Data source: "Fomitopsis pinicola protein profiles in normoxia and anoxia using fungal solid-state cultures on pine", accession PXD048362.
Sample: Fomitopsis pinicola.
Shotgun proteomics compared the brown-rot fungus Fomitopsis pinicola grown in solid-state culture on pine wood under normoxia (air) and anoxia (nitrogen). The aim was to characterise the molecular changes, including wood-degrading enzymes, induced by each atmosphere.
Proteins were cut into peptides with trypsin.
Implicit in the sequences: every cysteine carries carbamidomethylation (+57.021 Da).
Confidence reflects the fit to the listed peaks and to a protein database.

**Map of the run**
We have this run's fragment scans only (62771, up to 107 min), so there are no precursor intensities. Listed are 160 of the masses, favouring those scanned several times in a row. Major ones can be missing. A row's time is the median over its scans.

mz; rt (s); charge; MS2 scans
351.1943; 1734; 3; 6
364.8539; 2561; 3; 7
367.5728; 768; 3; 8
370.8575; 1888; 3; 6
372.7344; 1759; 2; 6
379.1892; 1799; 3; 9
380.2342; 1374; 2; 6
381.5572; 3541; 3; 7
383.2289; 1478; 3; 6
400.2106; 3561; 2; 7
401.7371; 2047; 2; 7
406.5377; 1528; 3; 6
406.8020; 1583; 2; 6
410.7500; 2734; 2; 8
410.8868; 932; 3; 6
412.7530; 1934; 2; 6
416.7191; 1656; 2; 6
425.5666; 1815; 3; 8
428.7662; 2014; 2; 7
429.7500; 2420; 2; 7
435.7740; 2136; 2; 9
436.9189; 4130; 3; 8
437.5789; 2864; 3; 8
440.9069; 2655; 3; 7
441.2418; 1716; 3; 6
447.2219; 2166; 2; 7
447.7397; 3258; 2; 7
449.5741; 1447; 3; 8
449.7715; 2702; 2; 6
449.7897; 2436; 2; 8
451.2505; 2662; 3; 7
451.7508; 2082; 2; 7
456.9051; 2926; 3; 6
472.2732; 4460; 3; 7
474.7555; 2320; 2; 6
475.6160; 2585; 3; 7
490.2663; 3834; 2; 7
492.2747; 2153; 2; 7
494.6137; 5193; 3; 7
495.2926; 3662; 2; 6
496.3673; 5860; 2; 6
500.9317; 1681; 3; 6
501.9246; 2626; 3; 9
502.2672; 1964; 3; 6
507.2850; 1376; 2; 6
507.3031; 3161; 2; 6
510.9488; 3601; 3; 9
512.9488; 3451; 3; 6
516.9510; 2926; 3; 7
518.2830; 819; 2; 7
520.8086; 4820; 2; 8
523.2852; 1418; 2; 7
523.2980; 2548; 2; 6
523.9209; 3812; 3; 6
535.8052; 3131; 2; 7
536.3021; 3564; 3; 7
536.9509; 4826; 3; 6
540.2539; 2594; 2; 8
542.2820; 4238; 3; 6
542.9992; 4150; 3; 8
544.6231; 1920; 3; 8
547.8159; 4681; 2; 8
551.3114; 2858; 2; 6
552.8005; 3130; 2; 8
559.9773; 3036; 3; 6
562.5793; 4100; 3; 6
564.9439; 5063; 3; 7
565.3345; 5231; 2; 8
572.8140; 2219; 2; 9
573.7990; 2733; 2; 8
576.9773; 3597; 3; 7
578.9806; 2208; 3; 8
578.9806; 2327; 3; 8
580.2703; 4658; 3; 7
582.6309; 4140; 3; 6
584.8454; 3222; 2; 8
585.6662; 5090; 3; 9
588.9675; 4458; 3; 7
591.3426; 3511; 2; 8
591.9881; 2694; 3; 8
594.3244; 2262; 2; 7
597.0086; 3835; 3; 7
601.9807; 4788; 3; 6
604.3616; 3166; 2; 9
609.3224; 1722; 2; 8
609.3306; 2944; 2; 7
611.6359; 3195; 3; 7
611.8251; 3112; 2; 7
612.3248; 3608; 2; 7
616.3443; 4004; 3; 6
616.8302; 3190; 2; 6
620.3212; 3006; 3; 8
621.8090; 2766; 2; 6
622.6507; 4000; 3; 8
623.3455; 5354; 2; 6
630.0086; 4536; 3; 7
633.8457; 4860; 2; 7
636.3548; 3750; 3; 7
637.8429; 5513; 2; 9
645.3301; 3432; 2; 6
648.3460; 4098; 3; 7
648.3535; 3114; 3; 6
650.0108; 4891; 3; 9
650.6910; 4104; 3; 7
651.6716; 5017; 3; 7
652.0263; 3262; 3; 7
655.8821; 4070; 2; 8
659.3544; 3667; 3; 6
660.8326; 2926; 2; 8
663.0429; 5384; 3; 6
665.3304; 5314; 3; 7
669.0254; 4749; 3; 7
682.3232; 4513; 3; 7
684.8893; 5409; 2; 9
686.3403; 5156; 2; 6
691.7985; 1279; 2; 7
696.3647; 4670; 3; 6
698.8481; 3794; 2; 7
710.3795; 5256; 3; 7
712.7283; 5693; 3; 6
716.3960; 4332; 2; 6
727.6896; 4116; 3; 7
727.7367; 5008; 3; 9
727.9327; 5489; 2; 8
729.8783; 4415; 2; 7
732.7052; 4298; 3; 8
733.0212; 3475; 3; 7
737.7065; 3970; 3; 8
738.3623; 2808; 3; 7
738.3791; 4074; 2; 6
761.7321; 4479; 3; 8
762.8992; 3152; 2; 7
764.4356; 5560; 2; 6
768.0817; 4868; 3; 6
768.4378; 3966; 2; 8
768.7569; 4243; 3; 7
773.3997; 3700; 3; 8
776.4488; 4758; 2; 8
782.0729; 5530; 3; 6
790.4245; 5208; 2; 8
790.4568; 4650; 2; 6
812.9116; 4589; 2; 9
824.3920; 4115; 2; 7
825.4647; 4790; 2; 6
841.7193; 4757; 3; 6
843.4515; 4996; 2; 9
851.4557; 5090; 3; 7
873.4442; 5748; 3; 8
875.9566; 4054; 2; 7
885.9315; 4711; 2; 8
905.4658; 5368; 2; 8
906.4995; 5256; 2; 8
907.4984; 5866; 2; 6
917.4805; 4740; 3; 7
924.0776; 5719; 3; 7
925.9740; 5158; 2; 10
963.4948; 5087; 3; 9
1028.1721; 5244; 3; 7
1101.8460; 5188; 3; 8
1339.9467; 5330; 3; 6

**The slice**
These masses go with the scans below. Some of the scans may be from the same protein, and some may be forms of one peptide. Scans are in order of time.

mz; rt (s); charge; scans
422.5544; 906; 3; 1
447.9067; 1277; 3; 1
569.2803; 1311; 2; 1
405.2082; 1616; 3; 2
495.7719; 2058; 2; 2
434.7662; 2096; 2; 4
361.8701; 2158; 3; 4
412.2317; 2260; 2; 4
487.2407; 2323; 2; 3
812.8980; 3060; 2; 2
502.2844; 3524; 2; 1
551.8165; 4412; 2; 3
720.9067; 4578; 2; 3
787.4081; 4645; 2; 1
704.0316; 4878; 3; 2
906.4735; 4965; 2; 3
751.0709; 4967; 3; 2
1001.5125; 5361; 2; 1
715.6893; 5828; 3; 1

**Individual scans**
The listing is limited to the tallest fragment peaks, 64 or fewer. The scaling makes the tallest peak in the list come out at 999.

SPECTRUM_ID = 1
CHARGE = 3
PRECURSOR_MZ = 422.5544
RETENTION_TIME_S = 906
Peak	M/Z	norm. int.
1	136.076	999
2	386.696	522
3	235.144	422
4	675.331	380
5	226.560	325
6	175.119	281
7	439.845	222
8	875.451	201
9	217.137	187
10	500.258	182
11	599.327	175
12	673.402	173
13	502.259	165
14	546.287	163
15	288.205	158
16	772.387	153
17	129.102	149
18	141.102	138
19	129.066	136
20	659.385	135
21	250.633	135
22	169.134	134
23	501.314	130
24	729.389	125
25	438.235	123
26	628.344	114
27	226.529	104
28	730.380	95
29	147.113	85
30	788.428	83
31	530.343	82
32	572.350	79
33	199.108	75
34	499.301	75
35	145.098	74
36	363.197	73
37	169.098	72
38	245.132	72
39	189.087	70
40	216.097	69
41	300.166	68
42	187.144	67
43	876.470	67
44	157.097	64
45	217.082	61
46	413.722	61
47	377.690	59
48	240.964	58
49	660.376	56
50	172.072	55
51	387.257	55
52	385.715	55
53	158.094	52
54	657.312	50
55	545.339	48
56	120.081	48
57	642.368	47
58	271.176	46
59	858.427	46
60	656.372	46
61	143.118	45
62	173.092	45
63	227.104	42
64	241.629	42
Leading candidate: YVGASEENIRK - secure
Protein: Vesicular-fusion protein SEC18 (FOMPIDRAFT_1037363, S8E611, Fomitopsis schrenkii)
Explained peaks: y1-H2O = 129.102 | immonium Y = 136.076 | y1 = 147.113 | internal GAS = 216.097 | a2 = 235.144 | b2-H2O = 245.132 | y6-H2O²⁺ = 385.715 | y7²⁺ = 438.235 | y9²⁺ = 502.259 | y4 = 530.343 | y5 = 659.385 | y6 = 788.428 | y7-NH3 = 858.427 | y7 = 875.451

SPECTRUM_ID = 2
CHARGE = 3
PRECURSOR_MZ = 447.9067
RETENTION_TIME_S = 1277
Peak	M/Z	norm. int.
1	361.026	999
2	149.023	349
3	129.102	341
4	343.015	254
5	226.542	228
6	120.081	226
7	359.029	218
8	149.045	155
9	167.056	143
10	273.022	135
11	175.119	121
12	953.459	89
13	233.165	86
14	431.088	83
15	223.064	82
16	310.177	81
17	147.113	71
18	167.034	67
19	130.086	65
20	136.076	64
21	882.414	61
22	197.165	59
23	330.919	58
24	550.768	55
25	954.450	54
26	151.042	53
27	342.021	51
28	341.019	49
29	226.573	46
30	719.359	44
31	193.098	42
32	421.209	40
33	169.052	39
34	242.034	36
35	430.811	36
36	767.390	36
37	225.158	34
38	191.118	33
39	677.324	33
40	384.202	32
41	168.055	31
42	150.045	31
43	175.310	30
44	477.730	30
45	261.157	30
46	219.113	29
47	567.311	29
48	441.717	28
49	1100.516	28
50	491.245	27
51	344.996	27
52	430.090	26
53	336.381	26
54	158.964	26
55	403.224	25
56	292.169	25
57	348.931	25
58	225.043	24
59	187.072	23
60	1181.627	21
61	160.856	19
Leading candidate: KLFADAEKEYK - secure
Protein: Vesicular-fusion protein SEC18 (FOMPIDRAFT_1037363, S8E611, Fomitopsis schrenkii)
Explained peaks: immonium F = 120.081 | y1-H2O = 129.102 | y1-NH3 = 130.086 | immonium Y = 136.076 | y1 = 147.113 | b2-NH3 = 225.158 | y2 = 310.177 | y6²⁺ = 384.202 | y3-H2O = 421.209 | y7²⁺ = 441.717 | y9²⁺ = 550.768 | y4 = 567.311 | y6 = 767.390 | y7 = 882.414 | y8 = 953.459 | y9 = 1100.516

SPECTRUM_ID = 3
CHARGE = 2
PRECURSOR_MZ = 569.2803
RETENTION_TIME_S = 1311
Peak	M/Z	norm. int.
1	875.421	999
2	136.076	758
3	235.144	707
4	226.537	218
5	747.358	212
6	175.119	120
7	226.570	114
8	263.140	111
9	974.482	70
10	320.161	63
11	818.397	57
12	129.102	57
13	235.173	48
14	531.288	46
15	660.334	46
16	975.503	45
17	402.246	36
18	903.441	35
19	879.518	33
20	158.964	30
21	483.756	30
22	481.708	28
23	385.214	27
Compared with scan 1, the neutral mass is about 128.10 Da lighter. Shifted by that mass: scan 1's y4 to 402.246 (y3 here), y5 to 531.288 (y4 here), y6 to 660.334 (y5 here), y7 to 747.358 (y6 here).
Leading candidate: YVGASEENIR - secure
Protein: Vesicular-fusion protein SEC18 (FOMPIDRAFT_1037363, S8E611, Fomitopsis schrenkii)
Explained peaks: immonium Y = 136.076 | y1 = 175.119 | a2 = 235.144 | b2 = 263.140 | b3 = 320.161 | y3-NH3 = 385.214 | y3 = 402.246 | y4 = 531.288 | y5 = 660.334 | y6 = 747.358 | y7 = 818.397 | y8 = 875.421 | y9 = 974.482

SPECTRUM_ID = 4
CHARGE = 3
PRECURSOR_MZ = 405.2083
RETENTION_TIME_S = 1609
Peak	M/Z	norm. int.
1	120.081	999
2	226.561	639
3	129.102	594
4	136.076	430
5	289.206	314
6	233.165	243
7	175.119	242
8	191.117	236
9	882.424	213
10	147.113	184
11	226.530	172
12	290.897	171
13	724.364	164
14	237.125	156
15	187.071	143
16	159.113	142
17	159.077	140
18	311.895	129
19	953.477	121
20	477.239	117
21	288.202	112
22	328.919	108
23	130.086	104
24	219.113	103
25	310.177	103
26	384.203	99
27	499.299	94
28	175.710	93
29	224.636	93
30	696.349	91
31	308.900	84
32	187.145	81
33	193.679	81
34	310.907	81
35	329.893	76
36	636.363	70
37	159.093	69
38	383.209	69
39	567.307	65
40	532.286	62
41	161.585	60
Compared with scan 2, this peptide measures about 128.10 Da lighter. The peaks in common include scan 2's y1, y2, y4, y6²⁺ and y7.
Leading candidate: LFADAEKEYK - secure
Protein: Vesicular-fusion protein SEC18 (FOMPIDRAFT_1037363, S8E611, Fomitopsis schrenkii)
Explained peaks: immonium F = 120.081 | y1-H2O = 129.102 | y1-NH3 = 130.086 | immonium Y = 136.076 | y1 = 147.113 | a2 = 233.165 | y2 = 310.177 | y6²⁺ = 384.203 | y8²⁺ = 477.239 | y4 = 567.307 | y5 = 696.349 | y7 = 882.424

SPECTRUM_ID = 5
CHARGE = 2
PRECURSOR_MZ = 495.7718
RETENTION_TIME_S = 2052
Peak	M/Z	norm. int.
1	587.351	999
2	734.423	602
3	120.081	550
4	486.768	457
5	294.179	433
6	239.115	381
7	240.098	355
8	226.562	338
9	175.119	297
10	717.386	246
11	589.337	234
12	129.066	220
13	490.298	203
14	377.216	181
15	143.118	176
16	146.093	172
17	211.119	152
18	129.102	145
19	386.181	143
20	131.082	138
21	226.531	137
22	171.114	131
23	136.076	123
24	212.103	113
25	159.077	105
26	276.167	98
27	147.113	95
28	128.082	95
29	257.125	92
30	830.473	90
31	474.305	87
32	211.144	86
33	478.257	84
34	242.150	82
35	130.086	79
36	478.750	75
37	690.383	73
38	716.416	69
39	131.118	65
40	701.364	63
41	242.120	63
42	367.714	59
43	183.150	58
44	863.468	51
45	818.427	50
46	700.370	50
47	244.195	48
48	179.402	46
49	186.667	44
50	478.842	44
Leading candidate: QQFPLTTR - secure
Protein: Vesicular-fusion protein SEC18 (FOMPIDRAFT_1037363, S8E611, Fomitopsis schrenkii)
Explained peaks: immonium F = 120.081 | y1 = 175.119 | internal PL-CO = 183.150 | internal PL = 211.144 | b2-H2O = 239.115 | b2-NH3 = 240.098 | b2 = 257.125 | y2 = 276.167 | y5²⁺ = 294.179 | y6²⁺ = 367.714 | y3 = 377.216 | b3-H2O = 386.181 | precursor-H2O²⁺ = 486.768 | y4 = 490.298 | y5 = 587.351 | y6-H2O = 716.416 | y6-NH3 = 717.386 | y6 = 734.423

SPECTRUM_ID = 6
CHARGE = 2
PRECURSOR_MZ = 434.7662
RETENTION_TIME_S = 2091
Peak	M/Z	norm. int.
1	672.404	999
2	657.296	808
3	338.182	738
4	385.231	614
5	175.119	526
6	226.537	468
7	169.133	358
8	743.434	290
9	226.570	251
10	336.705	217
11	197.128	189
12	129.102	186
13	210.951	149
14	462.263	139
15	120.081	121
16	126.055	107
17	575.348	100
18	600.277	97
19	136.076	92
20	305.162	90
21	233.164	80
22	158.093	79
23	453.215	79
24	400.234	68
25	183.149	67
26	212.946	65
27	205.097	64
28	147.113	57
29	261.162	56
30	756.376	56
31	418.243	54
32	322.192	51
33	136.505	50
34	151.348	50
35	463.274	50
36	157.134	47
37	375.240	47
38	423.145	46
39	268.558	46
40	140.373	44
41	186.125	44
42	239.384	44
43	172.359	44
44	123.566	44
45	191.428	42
Leading candidate: VPPISSLR - secure
Protein: Vesicular-fusion protein SEC18 (FOMPIDRAFT_1037363, S8E611, Fomitopsis schrenkii)
Explained peaks: y1-NH3 = 158.093 | a2 = 169.133 | y1 = 175.119 | b2 = 197.128 | y6²⁺ = 336.705 | y7²⁺ = 385.231 | y4 = 462.263 | y5 = 575.348 | y6 = 672.404

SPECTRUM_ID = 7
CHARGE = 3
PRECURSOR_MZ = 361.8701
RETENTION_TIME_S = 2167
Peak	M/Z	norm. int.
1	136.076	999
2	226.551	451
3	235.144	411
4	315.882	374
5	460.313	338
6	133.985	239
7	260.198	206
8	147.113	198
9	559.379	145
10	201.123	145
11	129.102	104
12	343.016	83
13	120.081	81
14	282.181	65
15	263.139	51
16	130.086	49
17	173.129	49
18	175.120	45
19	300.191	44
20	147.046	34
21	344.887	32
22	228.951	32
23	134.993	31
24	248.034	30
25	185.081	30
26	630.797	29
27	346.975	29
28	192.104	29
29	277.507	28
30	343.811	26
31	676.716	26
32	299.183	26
Leading candidate: unidentified

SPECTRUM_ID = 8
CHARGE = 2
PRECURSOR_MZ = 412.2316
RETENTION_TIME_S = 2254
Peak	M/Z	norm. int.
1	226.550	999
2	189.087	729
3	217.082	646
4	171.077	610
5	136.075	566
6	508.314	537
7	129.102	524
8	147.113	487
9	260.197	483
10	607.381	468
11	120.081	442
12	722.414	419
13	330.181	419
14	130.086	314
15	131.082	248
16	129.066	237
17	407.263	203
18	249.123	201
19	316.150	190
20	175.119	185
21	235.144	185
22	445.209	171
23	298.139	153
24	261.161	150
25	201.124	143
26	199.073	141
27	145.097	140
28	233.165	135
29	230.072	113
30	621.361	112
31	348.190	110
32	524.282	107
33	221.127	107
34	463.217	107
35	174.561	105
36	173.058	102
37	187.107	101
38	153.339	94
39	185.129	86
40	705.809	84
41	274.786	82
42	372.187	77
Leading candidate: TDVTFIK - secure
Protein: Vesicular-fusion protein SEC18 (FOMPIDRAFT_1037363, S8E611, Fomitopsis schrenkii)
Explained peaks: immonium F = 120.081 | y1-H2O = 129.102 | y1-NH3 = 130.086 | y1 = 147.113 | a2 = 189.087 | b2-H2O = 199.073 | internal VT = 201.124 | b2 = 217.082 | internal TF-CO = 221.127 | internal FI-CO = 233.165 | internal TF = 249.123 | y2 = 260.197 | internal FI = 261.161 | b3-H2O = 298.139 | b3 = 316.150 | internal VTF-H2O = 330.181 | internal VTF = 348.190 | y3 = 407.263 | internal DVTF = 463.217 | y4 = 508.314 | y5 = 607.381 | y6 = 722.414

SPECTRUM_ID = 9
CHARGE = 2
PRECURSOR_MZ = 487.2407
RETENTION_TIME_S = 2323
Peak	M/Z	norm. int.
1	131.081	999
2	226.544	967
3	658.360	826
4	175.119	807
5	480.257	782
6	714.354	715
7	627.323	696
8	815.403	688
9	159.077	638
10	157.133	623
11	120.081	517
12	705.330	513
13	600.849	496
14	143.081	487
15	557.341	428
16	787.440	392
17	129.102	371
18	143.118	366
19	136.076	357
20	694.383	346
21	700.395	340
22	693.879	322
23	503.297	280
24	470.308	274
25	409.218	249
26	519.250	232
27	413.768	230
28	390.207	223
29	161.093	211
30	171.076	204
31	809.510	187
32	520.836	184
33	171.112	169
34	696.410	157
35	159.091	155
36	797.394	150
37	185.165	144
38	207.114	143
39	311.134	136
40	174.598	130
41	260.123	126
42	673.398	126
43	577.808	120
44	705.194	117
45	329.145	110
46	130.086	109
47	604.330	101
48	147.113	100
Leading candidate: SATSFAFSR - secure
Protein: Vesicular-fusion protein SEC18 (FOMPIDRAFT_1037363, S8E611, Fomitopsis schrenkii)
Explained peaks: immonium F = 120.081 | a2 = 131.081 | b2 = 159.077 | y1 = 175.119 | b3 = 260.123 | b4-H2O = 329.145 | y3 = 409.218 | y4 = 480.257 | y5 = 627.323 | y6 = 714.354 | y7-H2O = 797.394 | y7 = 815.403

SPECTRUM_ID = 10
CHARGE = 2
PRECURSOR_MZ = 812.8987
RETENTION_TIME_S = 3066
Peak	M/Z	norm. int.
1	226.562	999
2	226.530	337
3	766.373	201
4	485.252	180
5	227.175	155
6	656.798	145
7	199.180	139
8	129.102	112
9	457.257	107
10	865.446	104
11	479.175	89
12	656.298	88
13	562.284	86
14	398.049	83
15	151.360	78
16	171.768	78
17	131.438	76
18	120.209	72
Leading candidate: LLSPDSM[+15.9949]VGFSEAQK - probable
Protein: Vesicular-fusion protein SEC18 (FOMPIDRAFT_1037363, S8E611, Fomitopsis schrenkii)
Explained peaks: y1-H2O = 129.102 | a2 = 199.180 | b2 = 227.175 | y5 = 562.284 | y12²⁺ = 656.298 | y7 = 766.373 | y8 = 865.446

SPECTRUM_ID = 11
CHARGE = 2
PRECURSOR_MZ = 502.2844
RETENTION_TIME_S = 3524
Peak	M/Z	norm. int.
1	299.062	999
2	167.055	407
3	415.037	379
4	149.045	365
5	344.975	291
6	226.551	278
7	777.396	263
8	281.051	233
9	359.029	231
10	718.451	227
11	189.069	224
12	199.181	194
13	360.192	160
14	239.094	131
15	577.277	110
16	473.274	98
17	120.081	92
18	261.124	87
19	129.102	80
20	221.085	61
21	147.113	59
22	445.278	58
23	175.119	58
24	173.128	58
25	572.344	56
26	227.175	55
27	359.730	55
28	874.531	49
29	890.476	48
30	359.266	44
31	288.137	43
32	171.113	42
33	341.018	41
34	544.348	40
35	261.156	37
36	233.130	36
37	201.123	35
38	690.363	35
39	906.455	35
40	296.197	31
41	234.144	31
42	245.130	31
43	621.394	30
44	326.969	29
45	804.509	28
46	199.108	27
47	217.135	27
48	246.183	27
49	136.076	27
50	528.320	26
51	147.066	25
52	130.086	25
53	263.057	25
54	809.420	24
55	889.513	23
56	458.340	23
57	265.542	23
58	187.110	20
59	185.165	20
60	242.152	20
Leading candidate: LLSIAEMAR - favoured
Protein: Vesicular-fusion protein SEC18 (FOMPIDRAFT_1037363, S8E611, Fomitopsis schrenkii), if the peptide is right
Explained peaks: y1 = 175.119 | a2 = 199.181 | b2 = 227.175 | b3-H2O = 296.197 | y5 = 577.277 | y6 = 690.363 | y7 = 777.396 | y8 = 890.476

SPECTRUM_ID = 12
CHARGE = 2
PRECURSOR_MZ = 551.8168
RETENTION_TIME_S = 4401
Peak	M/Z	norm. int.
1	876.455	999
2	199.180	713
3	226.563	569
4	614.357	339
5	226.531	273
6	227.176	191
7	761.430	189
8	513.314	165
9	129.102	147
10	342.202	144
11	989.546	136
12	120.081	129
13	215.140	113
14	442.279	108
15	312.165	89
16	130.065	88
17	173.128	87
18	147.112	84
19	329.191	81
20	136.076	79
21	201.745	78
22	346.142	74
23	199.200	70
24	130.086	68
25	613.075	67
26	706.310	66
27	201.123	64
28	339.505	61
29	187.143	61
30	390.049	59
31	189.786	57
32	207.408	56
Leading candidate: LLDFTAIGPR - secure
Protein: Vesicular-fusion protein SEC18 (FOMPIDRAFT_1037363, S8E611, Fomitopsis schrenkii)
Explained peaks: immonium F = 120.081 | a2 = 199.180 | b2 = 227.176 | y3-NH3 = 312.165 | y3 = 329.191 | b3 = 342.202 | y4 = 442.279 | y5 = 513.314 | y6 = 614.357 | y7 = 761.430 | y8 = 876.455 | y9 = 989.546

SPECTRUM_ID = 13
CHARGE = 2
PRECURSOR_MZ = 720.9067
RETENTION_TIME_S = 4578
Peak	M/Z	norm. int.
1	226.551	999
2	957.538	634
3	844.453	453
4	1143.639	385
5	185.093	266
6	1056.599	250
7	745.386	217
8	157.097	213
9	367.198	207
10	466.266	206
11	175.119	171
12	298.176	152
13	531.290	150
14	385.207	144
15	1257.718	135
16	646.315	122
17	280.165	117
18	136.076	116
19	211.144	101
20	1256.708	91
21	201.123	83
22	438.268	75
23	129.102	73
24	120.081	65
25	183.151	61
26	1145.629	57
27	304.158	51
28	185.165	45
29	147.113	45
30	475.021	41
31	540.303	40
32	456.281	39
Leading candidate: SPLSVIVVDNIER - secure
Protein: Vesicular-fusion protein SEC18 (FOMPIDRAFT_1037363, S8E611, Fomitopsis schrenkii)
Explained peaks: a2 = 157.097 | y1 = 175.119 | internal PL-CO = 183.151 | b2 = 185.093 | internal LS = 201.123 | internal PL = 211.144 | b3-H2O = 280.165 | b3 = 298.176 | y2 = 304.158 | b4-H2O = 367.198 | b4 = 385.207 | b5-H2O = 466.266 | y4 = 531.290 | y5 = 646.315 | y6 = 745.386 | y7 = 844.453 | y8 = 957.538 | y9 = 1056.599 | y10 = 1143.639 | y11 = 1256.708 | y11+i = 1257.718

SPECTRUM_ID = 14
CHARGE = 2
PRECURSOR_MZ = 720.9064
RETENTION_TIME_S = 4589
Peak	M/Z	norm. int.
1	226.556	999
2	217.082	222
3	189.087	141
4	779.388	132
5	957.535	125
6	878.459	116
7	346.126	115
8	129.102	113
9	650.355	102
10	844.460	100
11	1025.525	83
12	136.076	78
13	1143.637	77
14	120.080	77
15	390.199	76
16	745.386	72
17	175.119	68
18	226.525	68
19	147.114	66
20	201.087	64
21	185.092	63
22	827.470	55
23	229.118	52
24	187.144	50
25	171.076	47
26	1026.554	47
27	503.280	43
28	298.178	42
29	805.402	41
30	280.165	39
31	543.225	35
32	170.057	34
The same precursor as scan 13 and at about the same time. The peaks in common include that scan's b2, b3, y1, y6, y7, y8 and y10.
Leading candidate: SPLSVIVVDNIER - secure
Protein: Vesicular-fusion protein SEC18 (FOMPIDRAFT_1037363, S8E611, Fomitopsis schrenkii)
Explained peaks: y1 = 175.119 | b2 = 185.092 | b3-H2O = 280.165 | b3 = 298.178 | y6 = 745.386 | y7 = 844.460 | y8 = 957.535 | y10 = 1143.637
Likely interfering peptide: SEEAFVEFLNEK, 2+, precursor 721.35. Ions: y1 = 147.114 | b2 = 217.082 | b3 = 346.126 | y3 = 390.199 | y4 = 503.280 | y5 = 650.355 | y7 = 878.459 | y8 = 1025.525

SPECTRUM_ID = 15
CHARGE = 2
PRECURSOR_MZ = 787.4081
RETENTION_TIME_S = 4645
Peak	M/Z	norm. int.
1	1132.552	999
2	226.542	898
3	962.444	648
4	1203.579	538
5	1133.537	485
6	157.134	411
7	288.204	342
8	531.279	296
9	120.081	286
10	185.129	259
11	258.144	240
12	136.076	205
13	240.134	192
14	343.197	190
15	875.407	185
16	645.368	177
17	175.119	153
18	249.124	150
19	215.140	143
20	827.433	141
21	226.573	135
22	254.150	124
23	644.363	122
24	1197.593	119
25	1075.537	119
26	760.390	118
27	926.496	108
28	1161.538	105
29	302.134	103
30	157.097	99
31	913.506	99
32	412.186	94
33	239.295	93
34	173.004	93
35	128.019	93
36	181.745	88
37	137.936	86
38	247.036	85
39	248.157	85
Leading candidate: VGTLAGISDDIEDLR - secure
Protein: Vesicular-fusion protein SEC18 (FOMPIDRAFT_1037363, S8E611, Fomitopsis schrenkii)
Explained peaks: b2 = 157.097 | internal LA-CO = 157.134 | y1 = 175.119 | internal LA = 185.129 | internal TL = 215.140 | b3-H2O = 240.134 | b3 = 258.144 | y2 = 288.204 | internal GTLA = 343.197 | y5 = 645.368 | y6 = 760.390 | y7 = 875.407 | y8 = 962.444 | y9 = 1075.537 | y10 = 1132.552 | y11 = 1203.579

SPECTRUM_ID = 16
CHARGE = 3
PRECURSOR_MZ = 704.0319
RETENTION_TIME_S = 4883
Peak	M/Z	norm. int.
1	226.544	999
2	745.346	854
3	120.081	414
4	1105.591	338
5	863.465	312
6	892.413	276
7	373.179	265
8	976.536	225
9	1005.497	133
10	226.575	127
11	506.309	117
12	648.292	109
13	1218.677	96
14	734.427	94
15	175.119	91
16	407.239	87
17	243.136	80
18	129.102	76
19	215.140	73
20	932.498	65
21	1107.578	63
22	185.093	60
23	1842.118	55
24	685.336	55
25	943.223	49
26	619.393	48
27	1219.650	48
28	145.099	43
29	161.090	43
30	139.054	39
Leading candidate: AVVHVLDELEIFPNETER - secure
Protein: Vesicular-fusion protein SEC18 (FOMPIDRAFT_1037363, S8E611, Fomitopsis schrenkii)
Explained peaks: immonium F = 120.081 | y1 = 175.119 | internal EL-CO = 215.140 | internal EL = 243.136 | y6²⁺ = 373.179 | b4 = 407.239 | b5 = 506.309 | b6 = 619.393 | y5 = 648.292 | b7 = 734.427 | y6 = 745.346 | b8 = 863.465 | y7 = 892.413 | b9 = 976.536 | y8 = 1005.497 | b10 = 1105.591 | b11 = 1218.677

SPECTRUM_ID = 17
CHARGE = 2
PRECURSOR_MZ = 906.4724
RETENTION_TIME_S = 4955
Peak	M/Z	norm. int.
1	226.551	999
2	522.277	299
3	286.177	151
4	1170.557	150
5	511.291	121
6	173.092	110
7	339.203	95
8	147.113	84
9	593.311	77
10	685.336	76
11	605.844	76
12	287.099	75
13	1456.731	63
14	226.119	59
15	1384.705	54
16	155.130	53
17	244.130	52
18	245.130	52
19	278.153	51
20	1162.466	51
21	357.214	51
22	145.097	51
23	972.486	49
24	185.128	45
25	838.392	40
Leading candidate: TALAATIAQASQYPFMK - secure
Protein: Vesicular-fusion protein SEC18 (FOMPIDRAFT_1037363, S8E611, Fomitopsis schrenkii)
Explained peaks: a2 = 145.097 | y1 = 147.113 | b2 = 173.092 | internal AL = 185.128 | internal AAT-H2O = 226.119 | internal AAT = 244.130 | internal PF = 245.130 | y2 = 278.153 | b3 = 286.177 | b4-H2O = 339.203 | b4 = 357.214 | b6-H2O = 511.291 | y4 = 522.277 | y5 = 685.336 | y10 = 1170.557 | y12 = 1384.705

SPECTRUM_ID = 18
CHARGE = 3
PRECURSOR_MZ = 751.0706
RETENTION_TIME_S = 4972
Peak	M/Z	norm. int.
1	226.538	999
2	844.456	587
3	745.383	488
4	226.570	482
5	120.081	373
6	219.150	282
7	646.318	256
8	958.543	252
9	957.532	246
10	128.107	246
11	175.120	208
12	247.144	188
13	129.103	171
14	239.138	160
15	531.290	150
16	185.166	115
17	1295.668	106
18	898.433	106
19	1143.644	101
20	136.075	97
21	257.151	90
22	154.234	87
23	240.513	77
Against scan 13, this peptide measures about 810.39 Da heavier. Shared peaks include that scan's y1, y4, y5, y6, y7, y8 and y10.
Leading candidate: VFADSYKSPLSVIVVDNIER - probable
Protein: Vesicular-fusion protein SEC18 (FOMPIDRAFT_1037363, S8E611, Fomitopsis schrenkii)
Explained peaks: immonium F = 120.081 | immonium Y = 136.075 | y1 = 175.120 | a2 = 219.150 | b2 = 247.144 | y4 = 531.290 | y5 = 646.318 | y6 = 745.383 | y7 = 844.456 | b8 = 898.433 | y8 = 957.532 | y8+i = 958.543 | y10 = 1143.644

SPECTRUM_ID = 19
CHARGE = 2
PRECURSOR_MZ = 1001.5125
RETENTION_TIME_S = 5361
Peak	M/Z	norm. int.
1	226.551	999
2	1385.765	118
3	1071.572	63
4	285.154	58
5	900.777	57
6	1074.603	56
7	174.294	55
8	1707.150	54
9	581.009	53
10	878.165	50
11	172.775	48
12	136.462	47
Leading candidate: QNGVM[+15.9949]APDVSLEELAALTK - uncertain
Protein: Vesicular-fusion protein SEC18 (FOMPIDRAFT_1037363, S8E611, Fomitopsis schrenkii), if the peptide is right
Explained peaks: y10 = 1074.603 | y13 = 1385.765

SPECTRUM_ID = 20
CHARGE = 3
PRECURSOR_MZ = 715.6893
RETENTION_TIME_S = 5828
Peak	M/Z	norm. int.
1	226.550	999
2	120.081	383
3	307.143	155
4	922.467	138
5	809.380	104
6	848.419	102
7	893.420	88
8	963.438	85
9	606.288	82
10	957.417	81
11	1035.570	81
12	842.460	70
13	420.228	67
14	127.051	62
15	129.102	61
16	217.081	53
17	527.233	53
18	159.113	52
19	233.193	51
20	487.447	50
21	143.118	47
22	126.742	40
Leading candidate: GDESGLHIIIFDELDAICK - probable
Protein: Vesicular-fusion protein SEC18 (FOMPIDRAFT_1037363, S8E611, Fomitopsis schrenkii)
Explained peaks: immonium F = 120.081 | y1-H2O = 129.102 | y2 = 307.143 | y3 = 420.228 | y5 = 606.288 | b8 = 809.380 | y7 = 848.419 | b9 = 922.467 | y8 = 963.438

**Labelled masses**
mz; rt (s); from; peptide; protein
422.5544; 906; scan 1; YVGASEENIRK; Vesicular-fusion protein SEC18 (S8E611)
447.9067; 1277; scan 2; KLFADAEKEYK; Vesicular-fusion protein SEC18 (S8E611)
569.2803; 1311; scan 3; YVGASEENIR; Vesicular-fusion protein SEC18 (S8E611)
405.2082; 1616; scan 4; LFADAEKEYK; Vesicular-fusion protein SEC18 (S8E611)
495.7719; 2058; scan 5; QQFPLTTR; Vesicular-fusion protein SEC18 (S8E611)
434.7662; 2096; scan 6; VPPISSLR; Vesicular-fusion protein SEC18 (S8E611)
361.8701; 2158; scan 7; no label; -
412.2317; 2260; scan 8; TDVTFIK; Vesicular-fusion protein SEC18 (S8E611)
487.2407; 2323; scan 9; SATSFAFSR; Vesicular-fusion protein SEC18 (S8E611)
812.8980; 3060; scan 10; LLSPDSM[+15.9949]VGFSEAQK; Vesicular-fusion protein SEC18 (S8E611)
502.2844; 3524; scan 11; LLSIAEMAR (uncertain); Vesicular-fusion protein SEC18 (S8E611), if the peptide is right
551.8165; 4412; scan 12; LLDFTAIGPR; Vesicular-fusion protein SEC18 (S8E611)
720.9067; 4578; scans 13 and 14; SPLSVIVVDNIER; Vesicular-fusion protein SEC18 (S8E611)
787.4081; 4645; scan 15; VGTLAGISDDIEDLR; Vesicular-fusion protein SEC18 (S8E611)
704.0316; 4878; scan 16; AVVHVLDELEIFPNETER; Vesicular-fusion protein SEC18 (S8E611)
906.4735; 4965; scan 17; TALAATIAQASQYPFMK; Vesicular-fusion protein SEC18 (S8E611)
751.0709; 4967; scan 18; VFADSYKSPLSVIVVDNIER; Vesicular-fusion protein SEC18 (S8E611)
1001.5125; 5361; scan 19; QNGVM[+15.9949]APDVSLEELAALTK (uncertain); Vesicular-fusion protein SEC18 (S8E611), if the peptide is right
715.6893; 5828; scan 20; GDESGLHIIIFDELDAICK; Vesicular-fusion protein SEC18 (S8E611)

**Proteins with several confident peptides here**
- Scans 1, 2, 3, 4, 5, 6, 8, 9, 10, 12, 13, 14, 15, 16, 17, 18 and 20: 16 peptides of Vesicular-fusion protein SEC18 (FOMPIDRAFT_1037363, S8E611, Fomitopsis schrenkii). These scans cover residues 99-106, 239-245, 351-371, 374-392, 504-512, 516-530, 605-636, 643-672 and 722-747 of its 807 residues. Scans 11 and 19 may belong here too.